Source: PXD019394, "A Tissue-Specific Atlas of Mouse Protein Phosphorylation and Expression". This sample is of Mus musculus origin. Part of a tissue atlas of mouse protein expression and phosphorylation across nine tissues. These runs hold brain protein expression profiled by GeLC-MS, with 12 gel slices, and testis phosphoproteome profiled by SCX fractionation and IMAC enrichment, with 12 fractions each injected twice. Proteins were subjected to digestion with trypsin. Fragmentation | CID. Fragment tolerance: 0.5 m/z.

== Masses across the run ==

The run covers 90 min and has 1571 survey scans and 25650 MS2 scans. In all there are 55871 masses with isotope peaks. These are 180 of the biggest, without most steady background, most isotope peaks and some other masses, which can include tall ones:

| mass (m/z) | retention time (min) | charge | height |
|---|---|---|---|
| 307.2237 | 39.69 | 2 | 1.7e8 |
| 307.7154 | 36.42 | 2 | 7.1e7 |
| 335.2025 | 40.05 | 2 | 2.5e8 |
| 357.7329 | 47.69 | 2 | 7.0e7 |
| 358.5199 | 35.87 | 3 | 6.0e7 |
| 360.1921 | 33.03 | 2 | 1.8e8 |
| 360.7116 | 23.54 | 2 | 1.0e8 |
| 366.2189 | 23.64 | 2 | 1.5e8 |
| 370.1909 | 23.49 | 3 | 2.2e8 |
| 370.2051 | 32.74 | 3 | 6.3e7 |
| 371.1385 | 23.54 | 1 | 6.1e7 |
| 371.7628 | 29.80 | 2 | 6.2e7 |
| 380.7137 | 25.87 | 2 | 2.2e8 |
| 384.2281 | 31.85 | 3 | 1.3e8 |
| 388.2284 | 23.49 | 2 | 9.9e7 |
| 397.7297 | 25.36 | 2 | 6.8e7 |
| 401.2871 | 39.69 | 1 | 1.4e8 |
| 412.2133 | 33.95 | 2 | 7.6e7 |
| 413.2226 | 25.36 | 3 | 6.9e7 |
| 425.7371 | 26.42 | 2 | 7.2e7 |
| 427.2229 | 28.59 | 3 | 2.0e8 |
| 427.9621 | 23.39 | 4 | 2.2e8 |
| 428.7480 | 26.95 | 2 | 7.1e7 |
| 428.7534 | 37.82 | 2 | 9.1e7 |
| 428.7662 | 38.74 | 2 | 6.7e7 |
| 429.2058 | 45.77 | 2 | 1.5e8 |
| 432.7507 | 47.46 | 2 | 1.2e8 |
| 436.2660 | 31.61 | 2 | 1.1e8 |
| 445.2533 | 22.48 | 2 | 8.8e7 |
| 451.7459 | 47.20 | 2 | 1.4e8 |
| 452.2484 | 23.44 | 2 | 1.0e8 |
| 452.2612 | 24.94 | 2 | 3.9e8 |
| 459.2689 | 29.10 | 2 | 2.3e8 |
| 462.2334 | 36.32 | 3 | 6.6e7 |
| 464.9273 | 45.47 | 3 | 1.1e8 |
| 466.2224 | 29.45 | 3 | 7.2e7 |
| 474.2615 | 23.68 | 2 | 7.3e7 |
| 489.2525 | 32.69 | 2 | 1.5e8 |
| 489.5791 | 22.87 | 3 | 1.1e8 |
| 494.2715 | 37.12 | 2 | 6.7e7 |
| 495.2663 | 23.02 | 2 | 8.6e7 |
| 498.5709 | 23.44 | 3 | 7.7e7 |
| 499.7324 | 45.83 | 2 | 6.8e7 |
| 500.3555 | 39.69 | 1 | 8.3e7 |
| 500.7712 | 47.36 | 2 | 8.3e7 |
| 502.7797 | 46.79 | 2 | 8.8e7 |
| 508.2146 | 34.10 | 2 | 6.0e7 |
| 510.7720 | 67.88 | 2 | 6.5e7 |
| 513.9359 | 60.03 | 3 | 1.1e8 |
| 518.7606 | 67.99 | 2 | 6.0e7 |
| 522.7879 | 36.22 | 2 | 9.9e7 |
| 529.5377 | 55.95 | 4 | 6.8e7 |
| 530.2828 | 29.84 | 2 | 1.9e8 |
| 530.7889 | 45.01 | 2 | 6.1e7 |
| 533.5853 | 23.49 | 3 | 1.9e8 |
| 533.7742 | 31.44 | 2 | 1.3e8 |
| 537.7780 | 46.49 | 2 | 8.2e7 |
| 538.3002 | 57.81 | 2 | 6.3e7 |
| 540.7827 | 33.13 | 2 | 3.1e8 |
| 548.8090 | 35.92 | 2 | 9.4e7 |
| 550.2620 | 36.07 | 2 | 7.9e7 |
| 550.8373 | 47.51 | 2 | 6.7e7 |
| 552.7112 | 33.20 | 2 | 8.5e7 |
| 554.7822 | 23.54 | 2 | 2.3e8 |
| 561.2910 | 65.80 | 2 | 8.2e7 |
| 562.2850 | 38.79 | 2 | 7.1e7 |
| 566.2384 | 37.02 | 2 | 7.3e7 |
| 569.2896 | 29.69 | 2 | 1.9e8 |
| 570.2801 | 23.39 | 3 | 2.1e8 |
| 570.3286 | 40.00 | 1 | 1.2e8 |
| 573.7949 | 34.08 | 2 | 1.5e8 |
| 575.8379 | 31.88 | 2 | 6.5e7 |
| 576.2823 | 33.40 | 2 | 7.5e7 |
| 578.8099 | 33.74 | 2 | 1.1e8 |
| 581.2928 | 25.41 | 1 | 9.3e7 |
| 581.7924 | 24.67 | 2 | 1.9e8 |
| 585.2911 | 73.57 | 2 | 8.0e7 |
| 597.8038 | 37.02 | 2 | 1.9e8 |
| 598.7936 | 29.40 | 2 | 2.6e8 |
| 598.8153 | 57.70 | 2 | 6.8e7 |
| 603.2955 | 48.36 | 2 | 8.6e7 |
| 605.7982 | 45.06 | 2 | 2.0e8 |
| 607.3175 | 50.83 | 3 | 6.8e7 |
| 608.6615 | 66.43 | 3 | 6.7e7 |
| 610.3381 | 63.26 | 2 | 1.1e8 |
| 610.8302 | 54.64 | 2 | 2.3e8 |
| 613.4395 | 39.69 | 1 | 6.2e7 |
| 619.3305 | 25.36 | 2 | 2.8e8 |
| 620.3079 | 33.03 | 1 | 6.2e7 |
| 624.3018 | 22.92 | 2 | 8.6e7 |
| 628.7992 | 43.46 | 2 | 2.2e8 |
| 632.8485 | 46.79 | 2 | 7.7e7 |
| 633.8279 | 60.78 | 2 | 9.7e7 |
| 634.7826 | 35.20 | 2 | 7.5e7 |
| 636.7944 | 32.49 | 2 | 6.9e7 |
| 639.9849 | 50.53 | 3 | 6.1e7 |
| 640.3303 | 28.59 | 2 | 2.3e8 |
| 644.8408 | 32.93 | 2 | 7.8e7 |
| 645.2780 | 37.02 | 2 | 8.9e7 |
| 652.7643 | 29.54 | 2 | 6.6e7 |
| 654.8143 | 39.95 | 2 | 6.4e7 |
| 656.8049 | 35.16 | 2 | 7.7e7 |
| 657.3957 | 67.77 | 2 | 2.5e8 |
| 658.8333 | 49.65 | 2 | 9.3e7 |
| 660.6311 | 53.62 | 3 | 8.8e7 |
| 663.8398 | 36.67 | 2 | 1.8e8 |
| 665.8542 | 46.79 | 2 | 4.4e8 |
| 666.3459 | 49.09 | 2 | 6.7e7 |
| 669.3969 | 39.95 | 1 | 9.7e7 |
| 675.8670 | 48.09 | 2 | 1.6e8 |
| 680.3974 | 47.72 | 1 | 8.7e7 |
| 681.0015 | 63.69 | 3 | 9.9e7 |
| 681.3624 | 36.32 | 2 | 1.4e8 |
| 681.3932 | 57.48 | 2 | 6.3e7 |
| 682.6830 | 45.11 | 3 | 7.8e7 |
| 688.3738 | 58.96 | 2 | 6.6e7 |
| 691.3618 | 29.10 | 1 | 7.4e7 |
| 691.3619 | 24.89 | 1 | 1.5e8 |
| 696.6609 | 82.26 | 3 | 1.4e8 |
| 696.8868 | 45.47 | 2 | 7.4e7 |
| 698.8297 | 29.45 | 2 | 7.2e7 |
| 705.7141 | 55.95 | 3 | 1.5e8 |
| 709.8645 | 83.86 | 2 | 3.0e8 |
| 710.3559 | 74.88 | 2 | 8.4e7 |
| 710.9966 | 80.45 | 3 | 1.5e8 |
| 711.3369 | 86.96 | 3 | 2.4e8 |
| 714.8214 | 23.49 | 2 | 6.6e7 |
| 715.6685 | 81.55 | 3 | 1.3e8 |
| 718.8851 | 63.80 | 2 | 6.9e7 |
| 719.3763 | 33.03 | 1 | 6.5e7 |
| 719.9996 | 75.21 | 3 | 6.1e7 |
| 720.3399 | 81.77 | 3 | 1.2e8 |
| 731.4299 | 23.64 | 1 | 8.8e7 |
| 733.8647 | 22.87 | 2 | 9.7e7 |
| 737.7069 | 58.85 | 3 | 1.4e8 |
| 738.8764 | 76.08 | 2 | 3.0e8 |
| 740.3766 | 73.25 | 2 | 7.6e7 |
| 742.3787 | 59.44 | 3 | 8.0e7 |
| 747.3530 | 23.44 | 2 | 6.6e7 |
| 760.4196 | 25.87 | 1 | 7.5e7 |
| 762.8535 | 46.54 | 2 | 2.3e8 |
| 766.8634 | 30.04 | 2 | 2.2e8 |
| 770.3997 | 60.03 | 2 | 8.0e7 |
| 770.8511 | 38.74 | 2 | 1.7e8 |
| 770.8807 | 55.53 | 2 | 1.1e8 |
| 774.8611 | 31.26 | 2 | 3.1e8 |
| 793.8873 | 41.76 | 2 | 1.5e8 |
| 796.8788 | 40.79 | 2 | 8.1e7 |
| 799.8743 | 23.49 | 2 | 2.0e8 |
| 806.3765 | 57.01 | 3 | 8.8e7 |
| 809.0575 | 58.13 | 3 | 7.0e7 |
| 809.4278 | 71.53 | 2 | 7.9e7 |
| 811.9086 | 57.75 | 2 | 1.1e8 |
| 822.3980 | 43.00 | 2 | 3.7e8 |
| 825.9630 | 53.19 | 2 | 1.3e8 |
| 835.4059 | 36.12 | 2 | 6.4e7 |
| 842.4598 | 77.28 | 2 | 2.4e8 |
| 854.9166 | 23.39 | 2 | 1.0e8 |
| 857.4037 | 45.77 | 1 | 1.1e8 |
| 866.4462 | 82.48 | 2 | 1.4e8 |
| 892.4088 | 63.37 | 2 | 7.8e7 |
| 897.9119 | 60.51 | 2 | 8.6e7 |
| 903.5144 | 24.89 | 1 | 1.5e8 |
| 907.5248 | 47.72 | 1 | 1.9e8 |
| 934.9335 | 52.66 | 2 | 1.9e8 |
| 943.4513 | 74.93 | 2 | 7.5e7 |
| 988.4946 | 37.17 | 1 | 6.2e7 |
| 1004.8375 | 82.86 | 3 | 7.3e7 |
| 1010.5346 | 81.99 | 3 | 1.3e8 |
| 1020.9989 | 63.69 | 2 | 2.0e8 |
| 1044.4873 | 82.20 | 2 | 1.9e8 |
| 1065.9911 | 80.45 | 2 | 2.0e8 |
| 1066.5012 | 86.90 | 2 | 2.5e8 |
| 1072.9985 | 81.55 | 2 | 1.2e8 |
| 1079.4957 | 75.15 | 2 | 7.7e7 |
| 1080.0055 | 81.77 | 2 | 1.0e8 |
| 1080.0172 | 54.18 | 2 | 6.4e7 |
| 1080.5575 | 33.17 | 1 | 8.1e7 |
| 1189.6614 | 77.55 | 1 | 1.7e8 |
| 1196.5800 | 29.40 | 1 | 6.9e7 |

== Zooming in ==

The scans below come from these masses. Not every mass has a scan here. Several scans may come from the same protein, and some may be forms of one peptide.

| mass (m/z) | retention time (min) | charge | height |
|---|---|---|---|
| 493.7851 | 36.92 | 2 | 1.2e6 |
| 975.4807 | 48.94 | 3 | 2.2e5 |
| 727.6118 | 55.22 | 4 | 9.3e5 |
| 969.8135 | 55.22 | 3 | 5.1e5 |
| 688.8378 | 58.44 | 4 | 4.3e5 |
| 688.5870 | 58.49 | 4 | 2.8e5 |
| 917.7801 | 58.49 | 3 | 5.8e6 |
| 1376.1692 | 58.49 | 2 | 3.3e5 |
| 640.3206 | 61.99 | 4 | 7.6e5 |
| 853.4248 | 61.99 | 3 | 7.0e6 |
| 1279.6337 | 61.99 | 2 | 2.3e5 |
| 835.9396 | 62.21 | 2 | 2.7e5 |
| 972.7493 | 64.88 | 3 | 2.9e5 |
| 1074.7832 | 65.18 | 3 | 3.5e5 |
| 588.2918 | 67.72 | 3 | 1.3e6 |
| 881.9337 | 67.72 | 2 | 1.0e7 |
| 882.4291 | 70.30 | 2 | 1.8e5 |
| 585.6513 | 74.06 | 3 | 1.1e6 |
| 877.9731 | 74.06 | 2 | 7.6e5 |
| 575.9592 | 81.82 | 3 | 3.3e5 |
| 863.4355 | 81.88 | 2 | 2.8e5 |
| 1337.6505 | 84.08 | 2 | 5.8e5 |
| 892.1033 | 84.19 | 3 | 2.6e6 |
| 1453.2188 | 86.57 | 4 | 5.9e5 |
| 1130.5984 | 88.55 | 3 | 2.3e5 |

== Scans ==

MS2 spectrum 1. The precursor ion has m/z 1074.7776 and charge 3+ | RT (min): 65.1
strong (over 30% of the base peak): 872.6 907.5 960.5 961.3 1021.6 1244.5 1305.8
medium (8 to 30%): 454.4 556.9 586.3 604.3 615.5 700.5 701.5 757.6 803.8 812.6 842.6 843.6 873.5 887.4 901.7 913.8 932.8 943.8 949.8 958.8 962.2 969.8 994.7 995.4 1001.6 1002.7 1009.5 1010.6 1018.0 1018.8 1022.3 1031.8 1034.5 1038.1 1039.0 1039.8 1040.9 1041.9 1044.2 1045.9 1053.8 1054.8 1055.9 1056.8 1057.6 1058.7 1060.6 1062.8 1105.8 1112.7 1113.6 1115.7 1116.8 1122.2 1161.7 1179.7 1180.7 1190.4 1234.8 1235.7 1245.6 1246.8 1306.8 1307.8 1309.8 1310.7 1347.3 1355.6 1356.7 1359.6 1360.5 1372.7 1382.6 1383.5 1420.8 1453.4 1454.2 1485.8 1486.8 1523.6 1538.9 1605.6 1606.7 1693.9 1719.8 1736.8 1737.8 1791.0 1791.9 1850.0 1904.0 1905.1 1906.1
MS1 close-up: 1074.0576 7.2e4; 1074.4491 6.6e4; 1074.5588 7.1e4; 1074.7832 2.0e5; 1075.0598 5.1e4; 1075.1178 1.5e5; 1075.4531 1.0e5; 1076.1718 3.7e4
Ions assigned: -
Matches: no peptide assigned

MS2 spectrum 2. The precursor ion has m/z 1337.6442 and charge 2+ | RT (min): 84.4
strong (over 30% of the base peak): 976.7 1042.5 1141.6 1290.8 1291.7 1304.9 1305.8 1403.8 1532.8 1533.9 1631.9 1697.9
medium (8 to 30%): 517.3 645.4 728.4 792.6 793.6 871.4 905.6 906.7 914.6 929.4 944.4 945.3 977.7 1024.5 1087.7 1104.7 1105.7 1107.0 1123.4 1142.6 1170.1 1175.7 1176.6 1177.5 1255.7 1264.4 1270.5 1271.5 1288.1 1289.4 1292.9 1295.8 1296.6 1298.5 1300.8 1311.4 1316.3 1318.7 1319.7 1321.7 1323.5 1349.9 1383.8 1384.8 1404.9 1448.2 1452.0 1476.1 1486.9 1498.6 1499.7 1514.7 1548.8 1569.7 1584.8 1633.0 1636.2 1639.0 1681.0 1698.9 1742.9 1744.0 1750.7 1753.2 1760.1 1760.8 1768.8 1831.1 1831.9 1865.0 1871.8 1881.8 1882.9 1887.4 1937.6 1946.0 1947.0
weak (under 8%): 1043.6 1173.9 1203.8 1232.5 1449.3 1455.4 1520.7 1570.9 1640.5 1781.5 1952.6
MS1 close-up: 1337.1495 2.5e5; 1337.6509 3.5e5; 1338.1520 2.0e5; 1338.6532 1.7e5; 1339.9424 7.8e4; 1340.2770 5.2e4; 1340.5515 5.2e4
Ions assigned: 517.3 y5, 645.4 y6, 792.6 y7, 905.6 y8, 976.7 y9, 1104.7 y10, 1175.7 y11, 1290.8 y12, 1403.8 y13, 1532.8 y14, 1631.9 y15, 1760.1 y16, 1831.1 y17, 1946.0 y18, 1173.9 y22 2+, 728.4 b7, 914.6 b9, 1042.5 b10, 1141.6 b11, 1270.5 b12, 1383.8 b13, 1498.6 b14, 1569.7 b15, 1697.9 b16, 1768.8 b17, 1881.8 b18, 1024.5 b10-H2O, 1865.0 b18-NH3, 1087.7 y20 2+ or y10-NH3, 1123.4 y21 2+ or b11-H2O, 793.6 y7 isotope, 906.7 y8 isotope, 977.7 y9 isotope, 1043.6 b10 isotope, 1105.7 y10 isotope, 1142.6 b11 isotope, 1176.6 y11 isotope, 1271.5 b12 isotope, 1291.7 y12 isotope, 1384.8 b13 isotope, 1404.9 y13 isotope, 1499.7 b14 isotope, 1533.9 y14 isotope, 1633.0 y15 isotope, 1698.9 b16 isotope, 1831.9 y17 isotope, 1882.9 b18 isotope, 1947.0 y18 isotope
Matches:
* DPDTAIDDAQVELDAQALFQAGELK as its M+1 isotope | 90%
Protein: Annexin A5 (Anxa5, P48036)

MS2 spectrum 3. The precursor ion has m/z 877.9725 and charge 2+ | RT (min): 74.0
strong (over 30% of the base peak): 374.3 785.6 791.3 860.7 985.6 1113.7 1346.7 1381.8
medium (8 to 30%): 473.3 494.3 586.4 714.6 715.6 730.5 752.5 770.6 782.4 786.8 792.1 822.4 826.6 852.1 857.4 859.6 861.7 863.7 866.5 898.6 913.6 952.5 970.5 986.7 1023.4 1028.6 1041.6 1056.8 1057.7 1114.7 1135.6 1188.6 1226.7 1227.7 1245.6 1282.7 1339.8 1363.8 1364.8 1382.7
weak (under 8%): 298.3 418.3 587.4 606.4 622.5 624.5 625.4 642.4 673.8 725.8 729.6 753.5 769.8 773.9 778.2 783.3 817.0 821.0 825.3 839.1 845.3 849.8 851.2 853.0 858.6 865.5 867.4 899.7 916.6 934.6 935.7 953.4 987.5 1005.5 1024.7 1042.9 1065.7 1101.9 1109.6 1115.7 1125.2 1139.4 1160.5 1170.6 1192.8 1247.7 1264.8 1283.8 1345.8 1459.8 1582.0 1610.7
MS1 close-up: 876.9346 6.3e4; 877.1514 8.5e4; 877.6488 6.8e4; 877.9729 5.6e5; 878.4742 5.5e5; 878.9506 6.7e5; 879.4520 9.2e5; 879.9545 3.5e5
Ions assigned: 374.3 y3, 473.3 y4, 586.4 y5, 714.6 y6, 785.6 y7, 898.6 y8, 985.6 y9, 1056.8 y10, 1113.7 y11, 1226.7 y12, 791.3 y15 2+, 642.4 b6, 770.6 b8, 857.4 b9, 970.5 b10, 1041.6 b11, 1282.7 b13, 1381.8 b14, 624.5 b6-H2O, 625.4 b6-NH3, 752.5 b8-H2O, 952.5 b10-H2O, 1264.8 b13-H2O, 1363.8 b14-H2O, 1364.8 b14-NH3, 587.4 y5 isotope, 715.6 y6 isotope, 786.8 y7 isotope, 899.7 y8 isotope, 953.4 b10-H2O isotope, 986.7 y9 isotope, 1057.7 y10 isotope, 1114.7 y11 isotope, 1283.8 b13 isotope, 1382.7 b14 isotope
Matches:
* SSPQELGASLAQLVAQR | 99%
Protein: 6-phosphogluconolactonase (Pgls, Q9CQ60)

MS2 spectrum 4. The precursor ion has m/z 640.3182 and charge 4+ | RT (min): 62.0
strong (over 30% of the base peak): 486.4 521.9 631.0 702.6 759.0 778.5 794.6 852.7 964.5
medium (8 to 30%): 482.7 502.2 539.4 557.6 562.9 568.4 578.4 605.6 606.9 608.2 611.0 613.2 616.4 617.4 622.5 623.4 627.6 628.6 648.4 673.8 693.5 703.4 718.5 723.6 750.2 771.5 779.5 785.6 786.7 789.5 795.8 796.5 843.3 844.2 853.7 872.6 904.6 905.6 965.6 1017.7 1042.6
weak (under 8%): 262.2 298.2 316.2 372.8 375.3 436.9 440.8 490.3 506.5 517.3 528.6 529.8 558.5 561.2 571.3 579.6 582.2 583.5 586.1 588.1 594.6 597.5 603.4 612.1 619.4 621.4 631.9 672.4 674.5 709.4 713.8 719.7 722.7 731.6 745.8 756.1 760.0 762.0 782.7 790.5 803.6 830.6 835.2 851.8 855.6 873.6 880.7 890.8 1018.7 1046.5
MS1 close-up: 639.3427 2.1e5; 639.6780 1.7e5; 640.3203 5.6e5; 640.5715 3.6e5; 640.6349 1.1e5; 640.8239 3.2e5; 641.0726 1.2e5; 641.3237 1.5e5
Ions assigned: 673.8 y11 2+, 702.6 y12 2+, 759.0 y13 2+, 794.6 y14 2+, 844.2 y15 2+, 517.3 b4, 616.4 b5, 872.6 b7, 1042.6 b9, 606.9 b11 2+, 648.4 b12-H2O 2+ or y17 3+, 873.6 b7 isotope
Matches:
* FQQLVQQVALGTMAHC[+57.0215]QNLTDR | 99%
Protein: Elongation factor Ts, mitochondrial (Tsfm, Q9CZR8)

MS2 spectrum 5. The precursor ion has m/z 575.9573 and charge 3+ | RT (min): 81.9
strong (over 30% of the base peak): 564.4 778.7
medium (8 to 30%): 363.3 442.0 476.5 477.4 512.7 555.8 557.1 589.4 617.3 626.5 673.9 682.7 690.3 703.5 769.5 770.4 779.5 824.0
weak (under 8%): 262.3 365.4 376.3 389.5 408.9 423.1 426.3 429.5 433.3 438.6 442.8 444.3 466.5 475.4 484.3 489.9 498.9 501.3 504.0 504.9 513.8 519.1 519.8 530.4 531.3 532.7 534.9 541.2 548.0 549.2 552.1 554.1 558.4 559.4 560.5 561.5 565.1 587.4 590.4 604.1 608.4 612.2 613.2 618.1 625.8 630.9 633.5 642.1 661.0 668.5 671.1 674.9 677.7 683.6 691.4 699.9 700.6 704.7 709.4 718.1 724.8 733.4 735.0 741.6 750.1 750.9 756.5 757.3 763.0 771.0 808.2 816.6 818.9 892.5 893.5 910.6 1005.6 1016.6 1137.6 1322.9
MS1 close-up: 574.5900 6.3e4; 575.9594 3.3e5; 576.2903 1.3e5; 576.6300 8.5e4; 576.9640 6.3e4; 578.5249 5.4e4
Ions assigned: 262.3 y2, 363.3 y3, 476.5 y4, 589.4 y5, 703.5 y6, 816.6 y7, 778.7 y14 2+, 444.3 b5, 910.6 b9, 1137.6 b11, 682.7 b13 2+, 769.5 y14-H2O 2+ or a8, 590.4 y5 isotope, 704.7 y6 isotope
Matches:
* GLGTDEDSILNLLTSR with a sodium ion in place of a proton (+21.982 Da) (unlocalised) | 90%
Protein: Annexin A5 (Anxa5, P48036)

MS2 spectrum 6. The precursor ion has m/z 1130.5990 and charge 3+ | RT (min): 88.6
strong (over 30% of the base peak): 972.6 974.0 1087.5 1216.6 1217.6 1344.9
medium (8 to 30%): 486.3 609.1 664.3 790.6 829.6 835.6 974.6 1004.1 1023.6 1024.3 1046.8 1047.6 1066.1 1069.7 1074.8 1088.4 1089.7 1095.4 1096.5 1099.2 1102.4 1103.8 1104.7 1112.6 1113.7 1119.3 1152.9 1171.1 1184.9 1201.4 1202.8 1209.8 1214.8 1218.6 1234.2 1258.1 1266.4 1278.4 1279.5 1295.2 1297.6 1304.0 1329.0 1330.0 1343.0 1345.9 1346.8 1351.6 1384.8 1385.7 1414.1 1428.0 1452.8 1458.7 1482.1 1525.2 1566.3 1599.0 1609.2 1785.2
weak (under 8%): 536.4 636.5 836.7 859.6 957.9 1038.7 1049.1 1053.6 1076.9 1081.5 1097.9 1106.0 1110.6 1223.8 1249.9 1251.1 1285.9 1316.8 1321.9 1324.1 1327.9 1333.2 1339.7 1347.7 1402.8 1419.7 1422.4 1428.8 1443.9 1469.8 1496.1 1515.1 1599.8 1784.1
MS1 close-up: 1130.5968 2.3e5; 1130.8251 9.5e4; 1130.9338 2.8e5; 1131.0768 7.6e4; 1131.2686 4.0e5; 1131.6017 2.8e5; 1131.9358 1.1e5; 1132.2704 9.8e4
Ions assigned: 536.4 y4, 835.6 y7, 1216.6 y11, 609.1 y11 2+, 1344.9 y12, 1443.9 y13, 1103.8 y20 2+, 1209.8 y22 2+, 1266.4 y23 2+, 1452.8 y26 2+, 486.3 b4, 859.6 b7, 972.6 b8, 1384.8 b12, 1599.0 b14, 1784.1 b16, 974.0 b17 2+, 1023.6 b18 2+, 1278.4 b23 2+, 1329.0 b24 2+, 1428.0 b26 2+, 1327.9 y12-NH3, 1087.5 b9 or b19 2+, 836.7 y7 isotope, 1217.6 y11 isotope, 1345.9 y12 isotope, 1385.7 b12 isotope, 1599.8 b14 isotope, 1785.2 b16 isotope
Matches:
* M[+15.9949]LPQPYLLDPSITLGQYVQPQGVTVVDFVR | 90%
Protein: Elongation factor Ts, mitochondrial (Tsfm, Q9CZR8)

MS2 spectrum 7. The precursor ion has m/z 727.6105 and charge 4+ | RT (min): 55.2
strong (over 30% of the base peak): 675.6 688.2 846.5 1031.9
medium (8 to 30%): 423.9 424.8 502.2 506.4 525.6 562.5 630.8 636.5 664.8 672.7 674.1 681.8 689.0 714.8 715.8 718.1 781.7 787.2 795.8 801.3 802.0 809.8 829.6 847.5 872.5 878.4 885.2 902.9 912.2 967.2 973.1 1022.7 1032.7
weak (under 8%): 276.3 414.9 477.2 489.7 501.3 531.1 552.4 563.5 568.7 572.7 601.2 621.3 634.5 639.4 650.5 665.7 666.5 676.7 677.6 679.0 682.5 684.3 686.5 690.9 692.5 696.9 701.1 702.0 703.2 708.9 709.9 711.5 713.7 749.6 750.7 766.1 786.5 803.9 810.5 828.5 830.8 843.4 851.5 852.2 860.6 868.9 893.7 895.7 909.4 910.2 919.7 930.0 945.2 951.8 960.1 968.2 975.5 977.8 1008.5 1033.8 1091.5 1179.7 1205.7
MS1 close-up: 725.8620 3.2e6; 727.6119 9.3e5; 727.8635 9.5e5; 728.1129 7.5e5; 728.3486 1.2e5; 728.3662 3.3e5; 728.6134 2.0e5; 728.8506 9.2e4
Ions assigned: 276.3 y2, 506.4 y4, 846.5 y8, 423.9 y8 2+, 975.5 y9, 781.7 y15 2+, 930.0 y18 2+, 674.1 b13 2+, 967.2 b19 2+, 1031.9 b20 2+, 688.2 b20 3+, 878.4 b26 3+, 1022.7 b20-H2O 2+ or y20-NH3 2+
Matches:
* RLGQHVVGMAPLSVGSLDDEPGGETETR | 99%
Protein: Elongation factor Ts, mitochondrial (Tsfm, Q9CZR8)

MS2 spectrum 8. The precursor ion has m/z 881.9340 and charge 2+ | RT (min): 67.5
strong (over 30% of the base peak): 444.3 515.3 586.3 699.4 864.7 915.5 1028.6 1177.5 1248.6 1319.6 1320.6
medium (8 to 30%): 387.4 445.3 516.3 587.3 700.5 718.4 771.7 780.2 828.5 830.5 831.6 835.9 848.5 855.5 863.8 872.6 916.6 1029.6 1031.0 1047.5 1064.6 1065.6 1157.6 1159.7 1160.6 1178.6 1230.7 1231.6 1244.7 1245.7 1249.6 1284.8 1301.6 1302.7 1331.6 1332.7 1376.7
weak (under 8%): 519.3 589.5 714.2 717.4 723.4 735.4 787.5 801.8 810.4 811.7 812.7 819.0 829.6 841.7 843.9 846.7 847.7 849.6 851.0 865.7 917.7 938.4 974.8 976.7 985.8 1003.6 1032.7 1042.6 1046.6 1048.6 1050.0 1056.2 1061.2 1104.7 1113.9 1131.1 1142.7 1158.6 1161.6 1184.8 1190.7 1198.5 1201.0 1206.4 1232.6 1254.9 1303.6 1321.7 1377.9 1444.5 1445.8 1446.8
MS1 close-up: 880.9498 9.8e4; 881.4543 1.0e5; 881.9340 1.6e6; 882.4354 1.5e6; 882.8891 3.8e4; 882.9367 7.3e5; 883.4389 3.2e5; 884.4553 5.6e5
Ions assigned: 387.4 y3, 444.3 y4, 515.3 y5, 586.3 y6, 699.4 y7, 828.5 y8, 915.5 y9, 1028.6 y10, 1157.6 y11, 1244.7 y12, 1331.6 y13, 723.4 y14 2+, 780.2 y15 2+, 519.3 b5, 735.4 b7, 848.5 b8, 1064.6 b10, 1177.5 b11, 1248.6 b12, 1319.6 b13, 1376.7 b14, 717.4 b7-H2O, 718.4 b7-NH3, 830.5 b8-H2O, 1047.5 b10-NH3, 1159.7 b11-H2O, 1230.7 b12-H2O, 1301.6 b13-H2O, 1302.7 b13-NH3, 445.3 y4 isotope, 516.3 y5 isotope, 587.3 y6 isotope, 700.5 y7 isotope, 829.6 y8 isotope, 849.6 b8 isotope, 916.6 y9 isotope, 1029.6 y10 isotope, 1048.6 b10-NH3 isotope, 1065.6 b10 isotope, 1158.6 y11 isotope, 1178.6 b11 isotope, 1245.7 y12 isotope, 1249.6 b12 isotope, 1303.6 b13-NH3 isotope, 1320.6 b13 isotope, 1332.7 y13 isotope, 1377.9 b14 isotope
Matches:
* GFLNSSELSELAAGPDR | 99%
Protein: Elongation factor Ts, mitochondrial (Tsfm, Q9CZR8)

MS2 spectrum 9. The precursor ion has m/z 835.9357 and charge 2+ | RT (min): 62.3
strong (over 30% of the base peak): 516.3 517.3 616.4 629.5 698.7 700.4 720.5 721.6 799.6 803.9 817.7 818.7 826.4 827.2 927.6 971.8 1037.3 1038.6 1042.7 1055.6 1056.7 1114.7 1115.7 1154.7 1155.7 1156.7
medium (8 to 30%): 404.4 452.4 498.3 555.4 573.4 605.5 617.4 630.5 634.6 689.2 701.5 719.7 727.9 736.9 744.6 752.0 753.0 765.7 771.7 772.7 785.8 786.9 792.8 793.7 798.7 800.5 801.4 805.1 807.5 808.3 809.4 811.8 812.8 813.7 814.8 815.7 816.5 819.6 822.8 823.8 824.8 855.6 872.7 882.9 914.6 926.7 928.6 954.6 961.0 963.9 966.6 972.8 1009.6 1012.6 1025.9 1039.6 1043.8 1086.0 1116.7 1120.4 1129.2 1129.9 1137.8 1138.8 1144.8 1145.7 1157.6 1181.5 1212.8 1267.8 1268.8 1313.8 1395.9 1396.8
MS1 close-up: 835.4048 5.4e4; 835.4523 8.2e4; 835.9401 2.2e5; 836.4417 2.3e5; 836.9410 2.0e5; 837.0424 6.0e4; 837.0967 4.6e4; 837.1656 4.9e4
Ions assigned: 516.3 y5, 629.5 y6, 700.4 y7, 799.6 y8, 927.6 y9, 1055.6 y10, 1154.7 y11, 1267.8 y12, 634.6 y12 2+, 1395.9 y13, 698.7 y13 2+, 404.4 b3, 616.4 b5, 744.6 b6, 1042.7 b9, 1155.7 b10, 1212.8 b11, 1313.8 b12, 498.3 y5-H2O, 954.6 b8-NH3, 1137.8 b10-H2O, 617.4 b5 isotope, 630.5 y6 isotope, 701.5 y7 isotope, 928.6 y9 isotope, 1043.8 b9 isotope, 1056.7 y10 isotope, 1156.7 b10 isotope, 1268.8 y12 isotope, 1396.8 y13 isotope
Matches:
* FQQLVQQVALGTMAH | 99%
Protein: Elongation factor Ts, mitochondrial (Tsfm, Q9CZR8)

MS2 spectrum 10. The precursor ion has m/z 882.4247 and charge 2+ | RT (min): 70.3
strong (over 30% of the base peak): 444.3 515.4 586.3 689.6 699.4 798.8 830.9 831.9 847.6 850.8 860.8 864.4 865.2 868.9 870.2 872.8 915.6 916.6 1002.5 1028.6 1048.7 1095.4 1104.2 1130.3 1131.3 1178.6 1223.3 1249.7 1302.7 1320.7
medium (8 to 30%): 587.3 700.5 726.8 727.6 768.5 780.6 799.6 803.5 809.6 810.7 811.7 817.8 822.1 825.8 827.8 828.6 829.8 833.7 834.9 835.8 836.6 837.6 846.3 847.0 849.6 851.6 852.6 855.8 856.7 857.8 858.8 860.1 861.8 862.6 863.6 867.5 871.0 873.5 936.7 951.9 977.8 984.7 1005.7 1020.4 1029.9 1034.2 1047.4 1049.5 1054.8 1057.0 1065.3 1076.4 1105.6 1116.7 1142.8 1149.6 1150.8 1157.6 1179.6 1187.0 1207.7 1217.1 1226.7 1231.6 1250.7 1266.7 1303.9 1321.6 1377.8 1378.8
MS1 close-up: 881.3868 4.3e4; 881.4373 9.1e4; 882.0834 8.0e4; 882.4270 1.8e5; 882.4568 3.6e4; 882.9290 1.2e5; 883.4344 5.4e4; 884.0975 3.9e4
Compared with scan 8, this peptide measures about 0.98 Da heavier. Shared peaks include scan 8's y5, y6, y7, y8, y9, y10, y11 and y15 2+.
Ions assigned: 444.3 y4, 515.4 y5, 586.3 y6, 699.4 y7, 828.6 y8, 915.6 y9, 1028.6 y10, 1157.6 y11, 780.6 y15 2+, 1178.6 b11, 1249.7 b12, 1320.7 b13, 1302.7 b13-H2O, 587.3 y6 isotope, 700.5 y7 isotope, 916.6 y9 isotope, 1179.6 b11 isotope, 1250.7 b12 isotope, 1303.9 b13-H2O isotope, 1321.6 b13 isotope
Matches:
* GFLN[+0.9840]SSELSELAAGPDR | 95%
Protein: Elongation factor Ts, mitochondrial (Tsfm, Q9CZR8)

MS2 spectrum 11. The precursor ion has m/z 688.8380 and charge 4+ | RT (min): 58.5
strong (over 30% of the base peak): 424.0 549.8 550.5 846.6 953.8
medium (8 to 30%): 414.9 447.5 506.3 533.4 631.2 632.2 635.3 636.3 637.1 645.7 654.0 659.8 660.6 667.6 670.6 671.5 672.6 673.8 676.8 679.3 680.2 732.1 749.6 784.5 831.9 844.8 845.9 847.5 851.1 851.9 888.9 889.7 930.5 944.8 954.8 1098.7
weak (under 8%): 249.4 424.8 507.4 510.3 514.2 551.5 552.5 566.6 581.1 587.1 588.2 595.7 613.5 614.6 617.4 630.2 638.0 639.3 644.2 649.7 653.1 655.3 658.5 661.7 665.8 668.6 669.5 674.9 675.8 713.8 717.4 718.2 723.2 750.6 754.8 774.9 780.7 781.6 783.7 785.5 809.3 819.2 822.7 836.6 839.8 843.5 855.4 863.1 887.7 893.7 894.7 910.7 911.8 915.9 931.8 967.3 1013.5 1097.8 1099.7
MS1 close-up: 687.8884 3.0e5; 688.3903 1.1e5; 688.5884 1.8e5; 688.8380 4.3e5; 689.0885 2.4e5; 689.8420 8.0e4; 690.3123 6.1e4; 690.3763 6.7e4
Ions assigned: 506.3 y4, 635.3 y5, 846.6 y8, 424.0 y8 2+, 659.8 y12 2+, 732.1 y14 2+, 447.5 b9 2+, 645.7 b13 2+, 831.9 b17 2+, 888.9 b18 2+, 953.8 b19 2+, 847.5 y8 isotope
Matches:
* LGQHVVGMAPLSVGSLDDEPGGETETR as its M+1 isotope | 98%
Protein: Elongation factor Ts, mitochondrial (Tsfm, Q9CZR8)

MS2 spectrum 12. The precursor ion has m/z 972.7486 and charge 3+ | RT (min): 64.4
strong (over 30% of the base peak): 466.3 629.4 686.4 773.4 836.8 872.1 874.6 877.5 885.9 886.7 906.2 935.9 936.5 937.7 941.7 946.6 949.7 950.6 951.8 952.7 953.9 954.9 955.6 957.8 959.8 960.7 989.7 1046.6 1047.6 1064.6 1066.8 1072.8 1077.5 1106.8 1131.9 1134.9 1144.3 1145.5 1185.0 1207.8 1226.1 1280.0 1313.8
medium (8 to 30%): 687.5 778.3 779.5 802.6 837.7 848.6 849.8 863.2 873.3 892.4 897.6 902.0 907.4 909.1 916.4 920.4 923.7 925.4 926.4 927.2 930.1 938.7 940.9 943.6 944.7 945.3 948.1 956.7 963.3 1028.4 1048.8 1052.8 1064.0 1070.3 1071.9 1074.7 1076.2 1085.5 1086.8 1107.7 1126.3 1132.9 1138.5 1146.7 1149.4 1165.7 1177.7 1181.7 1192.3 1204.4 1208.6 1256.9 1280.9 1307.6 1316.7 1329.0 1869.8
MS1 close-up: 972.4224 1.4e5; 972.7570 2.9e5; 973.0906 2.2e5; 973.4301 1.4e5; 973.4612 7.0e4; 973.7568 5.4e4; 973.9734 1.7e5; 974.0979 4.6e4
Ions assigned: 466.3 y3, 629.4 y4, 686.4 y5, 773.4 y6, 874.6 y7, 1046.6 y9, 1145.5 y10, 802.6 y14 2+, 916.4 y16 2+, 959.8 y17 2+, 1070.3 y19 2+, 1134.9 y20 2+, 778.3 b6, 1085.5 b9, 836.8 b14 2+, 886.7 b15 2+, 935.9 b16 2+, 1072.8 b19 2+, 1226.1 b22 2+, 1307.6 b23 2+, 877.5 b15-H2O 2+, 955.6 b17-H2O 2+, 687.5 y5 isotope, 1047.6 y9 isotope, 1146.7 y10 isotope
Matches:
* QVYEEEYGSN[+0.9840]LEDDVVGDTSGYYQR | 80%
* anything else | 20%
Protein: Annexin A5 (Anxa5, P48036), if the peptide is right

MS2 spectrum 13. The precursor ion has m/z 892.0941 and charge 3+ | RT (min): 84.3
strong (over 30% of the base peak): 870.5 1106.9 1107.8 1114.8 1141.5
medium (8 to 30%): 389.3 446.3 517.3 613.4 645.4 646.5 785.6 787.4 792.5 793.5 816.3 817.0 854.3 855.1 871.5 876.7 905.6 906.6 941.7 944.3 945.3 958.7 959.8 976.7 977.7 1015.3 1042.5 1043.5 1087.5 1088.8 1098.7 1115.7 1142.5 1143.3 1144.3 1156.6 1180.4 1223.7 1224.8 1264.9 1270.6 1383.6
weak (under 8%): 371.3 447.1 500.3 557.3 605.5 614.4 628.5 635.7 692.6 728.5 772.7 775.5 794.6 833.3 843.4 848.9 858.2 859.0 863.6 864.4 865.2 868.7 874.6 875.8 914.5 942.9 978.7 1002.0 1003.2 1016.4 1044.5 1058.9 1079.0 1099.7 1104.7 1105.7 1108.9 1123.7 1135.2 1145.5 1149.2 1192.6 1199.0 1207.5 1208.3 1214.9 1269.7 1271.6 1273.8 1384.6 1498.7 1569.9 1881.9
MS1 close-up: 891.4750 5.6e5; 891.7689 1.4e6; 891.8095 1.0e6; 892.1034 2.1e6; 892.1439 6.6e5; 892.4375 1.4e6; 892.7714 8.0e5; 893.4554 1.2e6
Ions assigned: 389.3 y3, 446.3 y4, 517.3 y5, 645.4 y6, 792.5 y7, 905.6 y8, 976.7 y9, 1104.7 y10, 500.3 b5, 613.4 b6, 843.4 b8, 914.5 b9, 1042.5 b10, 1141.5 b11, 1270.6 b12, 1383.6 b13, 692.6 b13 2+, 1498.7 b14, 785.6 b15 2+, 1881.9 b18, 941.7 b18 2+, 1015.3 b19 2+, 1114.8 b21 2+, 1143.3 b22 2+, 371.3 y3-H2O, 628.5 y6-NH3, 775.5 y7-NH3, 958.7 y9-H2O, 447.1 y4 isotope, 614.4 b6 isotope, 793.5 y7 isotope, 906.6 y8 isotope, 959.8 y9-H2O isotope, 1043.5 b10 isotope, 1142.5 b11 isotope, 1271.6 b12 isotope, 1384.6 b13 isotope
Matches:
* DPDTAIDDAQVELDAQALFQAGELK as its M+1 isotope | 50%
* DPDTAIDDAQVELDAQ[+0.9840]ALFQAGELK | 35%
* anything else | 15%
Protein: Annexin A5 (Anxa5, P48036)

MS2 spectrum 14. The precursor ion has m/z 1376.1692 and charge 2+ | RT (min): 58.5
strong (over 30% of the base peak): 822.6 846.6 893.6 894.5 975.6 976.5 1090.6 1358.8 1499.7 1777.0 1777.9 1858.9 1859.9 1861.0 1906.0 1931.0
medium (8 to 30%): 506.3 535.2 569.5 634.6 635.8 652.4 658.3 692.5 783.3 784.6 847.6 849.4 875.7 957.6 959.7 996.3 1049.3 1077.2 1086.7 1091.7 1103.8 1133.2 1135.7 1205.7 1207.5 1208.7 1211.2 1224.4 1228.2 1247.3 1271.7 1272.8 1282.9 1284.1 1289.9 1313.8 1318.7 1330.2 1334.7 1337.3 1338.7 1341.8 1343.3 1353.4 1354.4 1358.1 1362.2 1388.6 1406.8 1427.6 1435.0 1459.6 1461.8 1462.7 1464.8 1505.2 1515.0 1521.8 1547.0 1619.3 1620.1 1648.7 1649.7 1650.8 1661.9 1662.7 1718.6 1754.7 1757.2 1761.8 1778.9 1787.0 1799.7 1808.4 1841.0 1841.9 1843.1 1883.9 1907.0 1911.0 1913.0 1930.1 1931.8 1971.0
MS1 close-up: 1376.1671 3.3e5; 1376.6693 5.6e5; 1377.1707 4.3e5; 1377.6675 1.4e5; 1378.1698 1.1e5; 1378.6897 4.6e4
Relative to scan 7, the neutral mass is about 156.09 Da lighter. Shared peaks include that scan's y4, y8 and y9.
Ions assigned: 506.3 y4, 692.5 y6, 846.6 y8, 975.6 y9, 1090.6 y10, 1205.7 y11, 1318.7 y12, 1462.7 y14, 1648.7 y16, 1761.8 y17, 1858.9 y18, 1930.1 y19, 634.6 b6, 822.6 b8, 893.6 b9, 1103.8 b11, 1547.0 b16, 1661.9 b17, 1777.0 b18, 1906.0 b19, 957.6 y9-H2O, 1913.0 y19-NH3, 875.7 b9-H2O, 1086.7 b11-NH3, 1272.8 b13-NH3, 847.6 y8 isotope, 894.5 b9 isotope, 976.5 y9 isotope, 1091.7 y10 isotope, 1662.7 b17 isotope, 1859.9 y18 isotope, 1907.0 b19 isotope, 1931.0 y19 isotope
Matches:
* LGQHVVGMAPLSVGSLDDEPGGETETR | 99%
Protein: Elongation factor Ts, mitochondrial (Tsfm, Q9CZR8)

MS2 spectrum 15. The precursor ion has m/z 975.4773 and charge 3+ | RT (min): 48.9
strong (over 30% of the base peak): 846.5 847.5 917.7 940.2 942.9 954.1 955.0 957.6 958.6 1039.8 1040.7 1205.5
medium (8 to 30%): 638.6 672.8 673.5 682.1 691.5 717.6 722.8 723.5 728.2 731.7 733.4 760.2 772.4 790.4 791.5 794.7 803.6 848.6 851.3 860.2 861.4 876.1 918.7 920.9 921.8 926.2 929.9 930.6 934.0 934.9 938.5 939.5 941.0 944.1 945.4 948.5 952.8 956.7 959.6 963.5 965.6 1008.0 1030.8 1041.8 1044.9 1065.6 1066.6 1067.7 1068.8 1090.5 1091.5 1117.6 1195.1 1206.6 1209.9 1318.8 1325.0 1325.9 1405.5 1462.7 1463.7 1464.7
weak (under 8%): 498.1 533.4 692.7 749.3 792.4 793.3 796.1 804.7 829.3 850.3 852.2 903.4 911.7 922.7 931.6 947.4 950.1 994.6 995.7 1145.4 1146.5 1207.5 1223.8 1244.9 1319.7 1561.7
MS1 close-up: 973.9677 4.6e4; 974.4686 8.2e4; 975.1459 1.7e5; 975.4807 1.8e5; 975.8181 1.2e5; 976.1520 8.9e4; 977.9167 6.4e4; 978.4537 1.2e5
Ions assigned: 749.3 y7, 846.5 y8, 1090.5 y10, 1205.5 y11, 1405.5 y13, 1462.7 y14, 1561.7 y15, 929.9 y18 2+, 965.6 y19 2+, 1067.7 y21 2+, 691.5 b6, 790.4 b7, 994.6 b9, 1065.6 b10, 533.4 b10 2+, 638.6 b12 2+, 682.1 b13 2+, 760.2 b15 2+, 803.6 b16 2+, 860.2 b17 2+, 917.7 b18 2+, 1039.8 b20 2+, 1209.9 b24 2+, 731.7 b14 2+ or y14 2+, 791.5 b7 isotope, 1066.6 b10 isotope, 1206.6 y11 isotope, 1463.7 y14 isotope
Matches:
* RLGQHVVGM[+15.9949]APLSVGSLDDEPGGETETR as its M+1 isotope | 95%
* RLGQ[+0.9840]HVVGM[+15.9949]APLSVGSLDDEPGGETETR | 5%
The extra dalton could be deamidation or an isotope peak.
Protein: Elongation factor Ts, mitochondrial (Tsfm, Q9CZR8)

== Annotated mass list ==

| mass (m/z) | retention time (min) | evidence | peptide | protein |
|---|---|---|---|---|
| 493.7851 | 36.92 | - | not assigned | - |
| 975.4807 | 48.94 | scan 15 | RLGQHVVGM[+15.9949]APLSVGSLDDEPGGETETR as its M+1 isotope | Tsfm |
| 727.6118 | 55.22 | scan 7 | RLGQHVVGMAPLSVGSLDDEPGGETETR | Tsfm |
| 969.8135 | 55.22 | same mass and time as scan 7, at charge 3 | RLGQHVVGMAPLSVGSLDDEPGGETETR | Tsfm |
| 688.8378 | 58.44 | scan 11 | LGQHVVGMAPLSVGSLDDEPGGETETR as its M+1 isotope | Tsfm |
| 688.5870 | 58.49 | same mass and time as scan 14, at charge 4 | LGQHVVGMAPLSVGSLDDEPGGETETR | Tsfm |
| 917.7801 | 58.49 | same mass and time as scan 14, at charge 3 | LGQHVVGMAPLSVGSLDDEPGGETETR | Tsfm |
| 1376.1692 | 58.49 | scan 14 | LGQHVVGMAPLSVGSLDDEPGGETETR | Tsfm |
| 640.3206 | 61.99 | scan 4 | FQQLVQQVALGTMAHC[+57.0215]QNLTDR | Tsfm |
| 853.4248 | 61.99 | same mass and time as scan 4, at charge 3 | FQQLVQQVALGTMAHC[+57.0215]QNLTDR | Tsfm |
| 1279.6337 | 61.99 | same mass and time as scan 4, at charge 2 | FQQLVQQVALGTMAHC[+57.0215]QNLTDR | Tsfm |
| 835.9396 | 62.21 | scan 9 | FQQLVQQVALGTMAH | Tsfm |
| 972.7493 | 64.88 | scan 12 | QVYEEEYGSN[+0.9840]LEDDVVGDTSGYYQR (uncertain) | Anxa5, if the peptide is right |
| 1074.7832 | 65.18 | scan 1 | not assigned | - |
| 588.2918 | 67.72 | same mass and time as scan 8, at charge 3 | GFLNSSELSELAAGPDR | Tsfm |
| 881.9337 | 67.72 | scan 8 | GFLNSSELSELAAGPDR | Tsfm |
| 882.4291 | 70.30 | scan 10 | GFLN[+0.9840]SSELSELAAGPDR | Tsfm |
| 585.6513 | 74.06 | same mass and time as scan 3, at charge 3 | SSPQELGASLAQLVAQR | Pgls |
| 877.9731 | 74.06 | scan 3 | SSPQELGASLAQLVAQR | Pgls |
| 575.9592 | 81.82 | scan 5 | GLGTDEDSILNLLTSR and a sodium ion in place of a proton (+21.982 Da), position not fixed by the fragments | Anxa5 |
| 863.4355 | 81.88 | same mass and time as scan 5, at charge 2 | GLGTDEDSILNLLTSR with a sodium ion in place of a proton (+21.982 Da) (unlocalised) | Anxa5 |
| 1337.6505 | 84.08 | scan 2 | DPDTAIDDAQVELDAQALFQAGELK as its M+1 isotope | Anxa5 |
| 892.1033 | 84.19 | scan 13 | DPDTAIDDAQVELDAQALFQAGELK as its M+1 isotope (modification uncertain) | Anxa5 |
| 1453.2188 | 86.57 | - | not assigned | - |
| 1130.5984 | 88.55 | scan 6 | M[+15.9949]LPQPYLLDPSITLGQYVQPQGVTVVDFVR | Tsfm |

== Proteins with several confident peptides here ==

- Scans 2, 5 and 13: 2 peptides of Annexin A5 (Anxa5, P48036). These scans cover residues 28-43 and 160-184 of its 319 residues. Scan 12 may belong here too.
- Scans 4, 6, 7, 8, 9, 10, 11, 14 and 15: 6 peptides of Elongation factor Ts, mitochondrial (Tsfm, Q9CZR8). These scans cover residues 133-154, 161-177 and 254-311 of its 324 residues.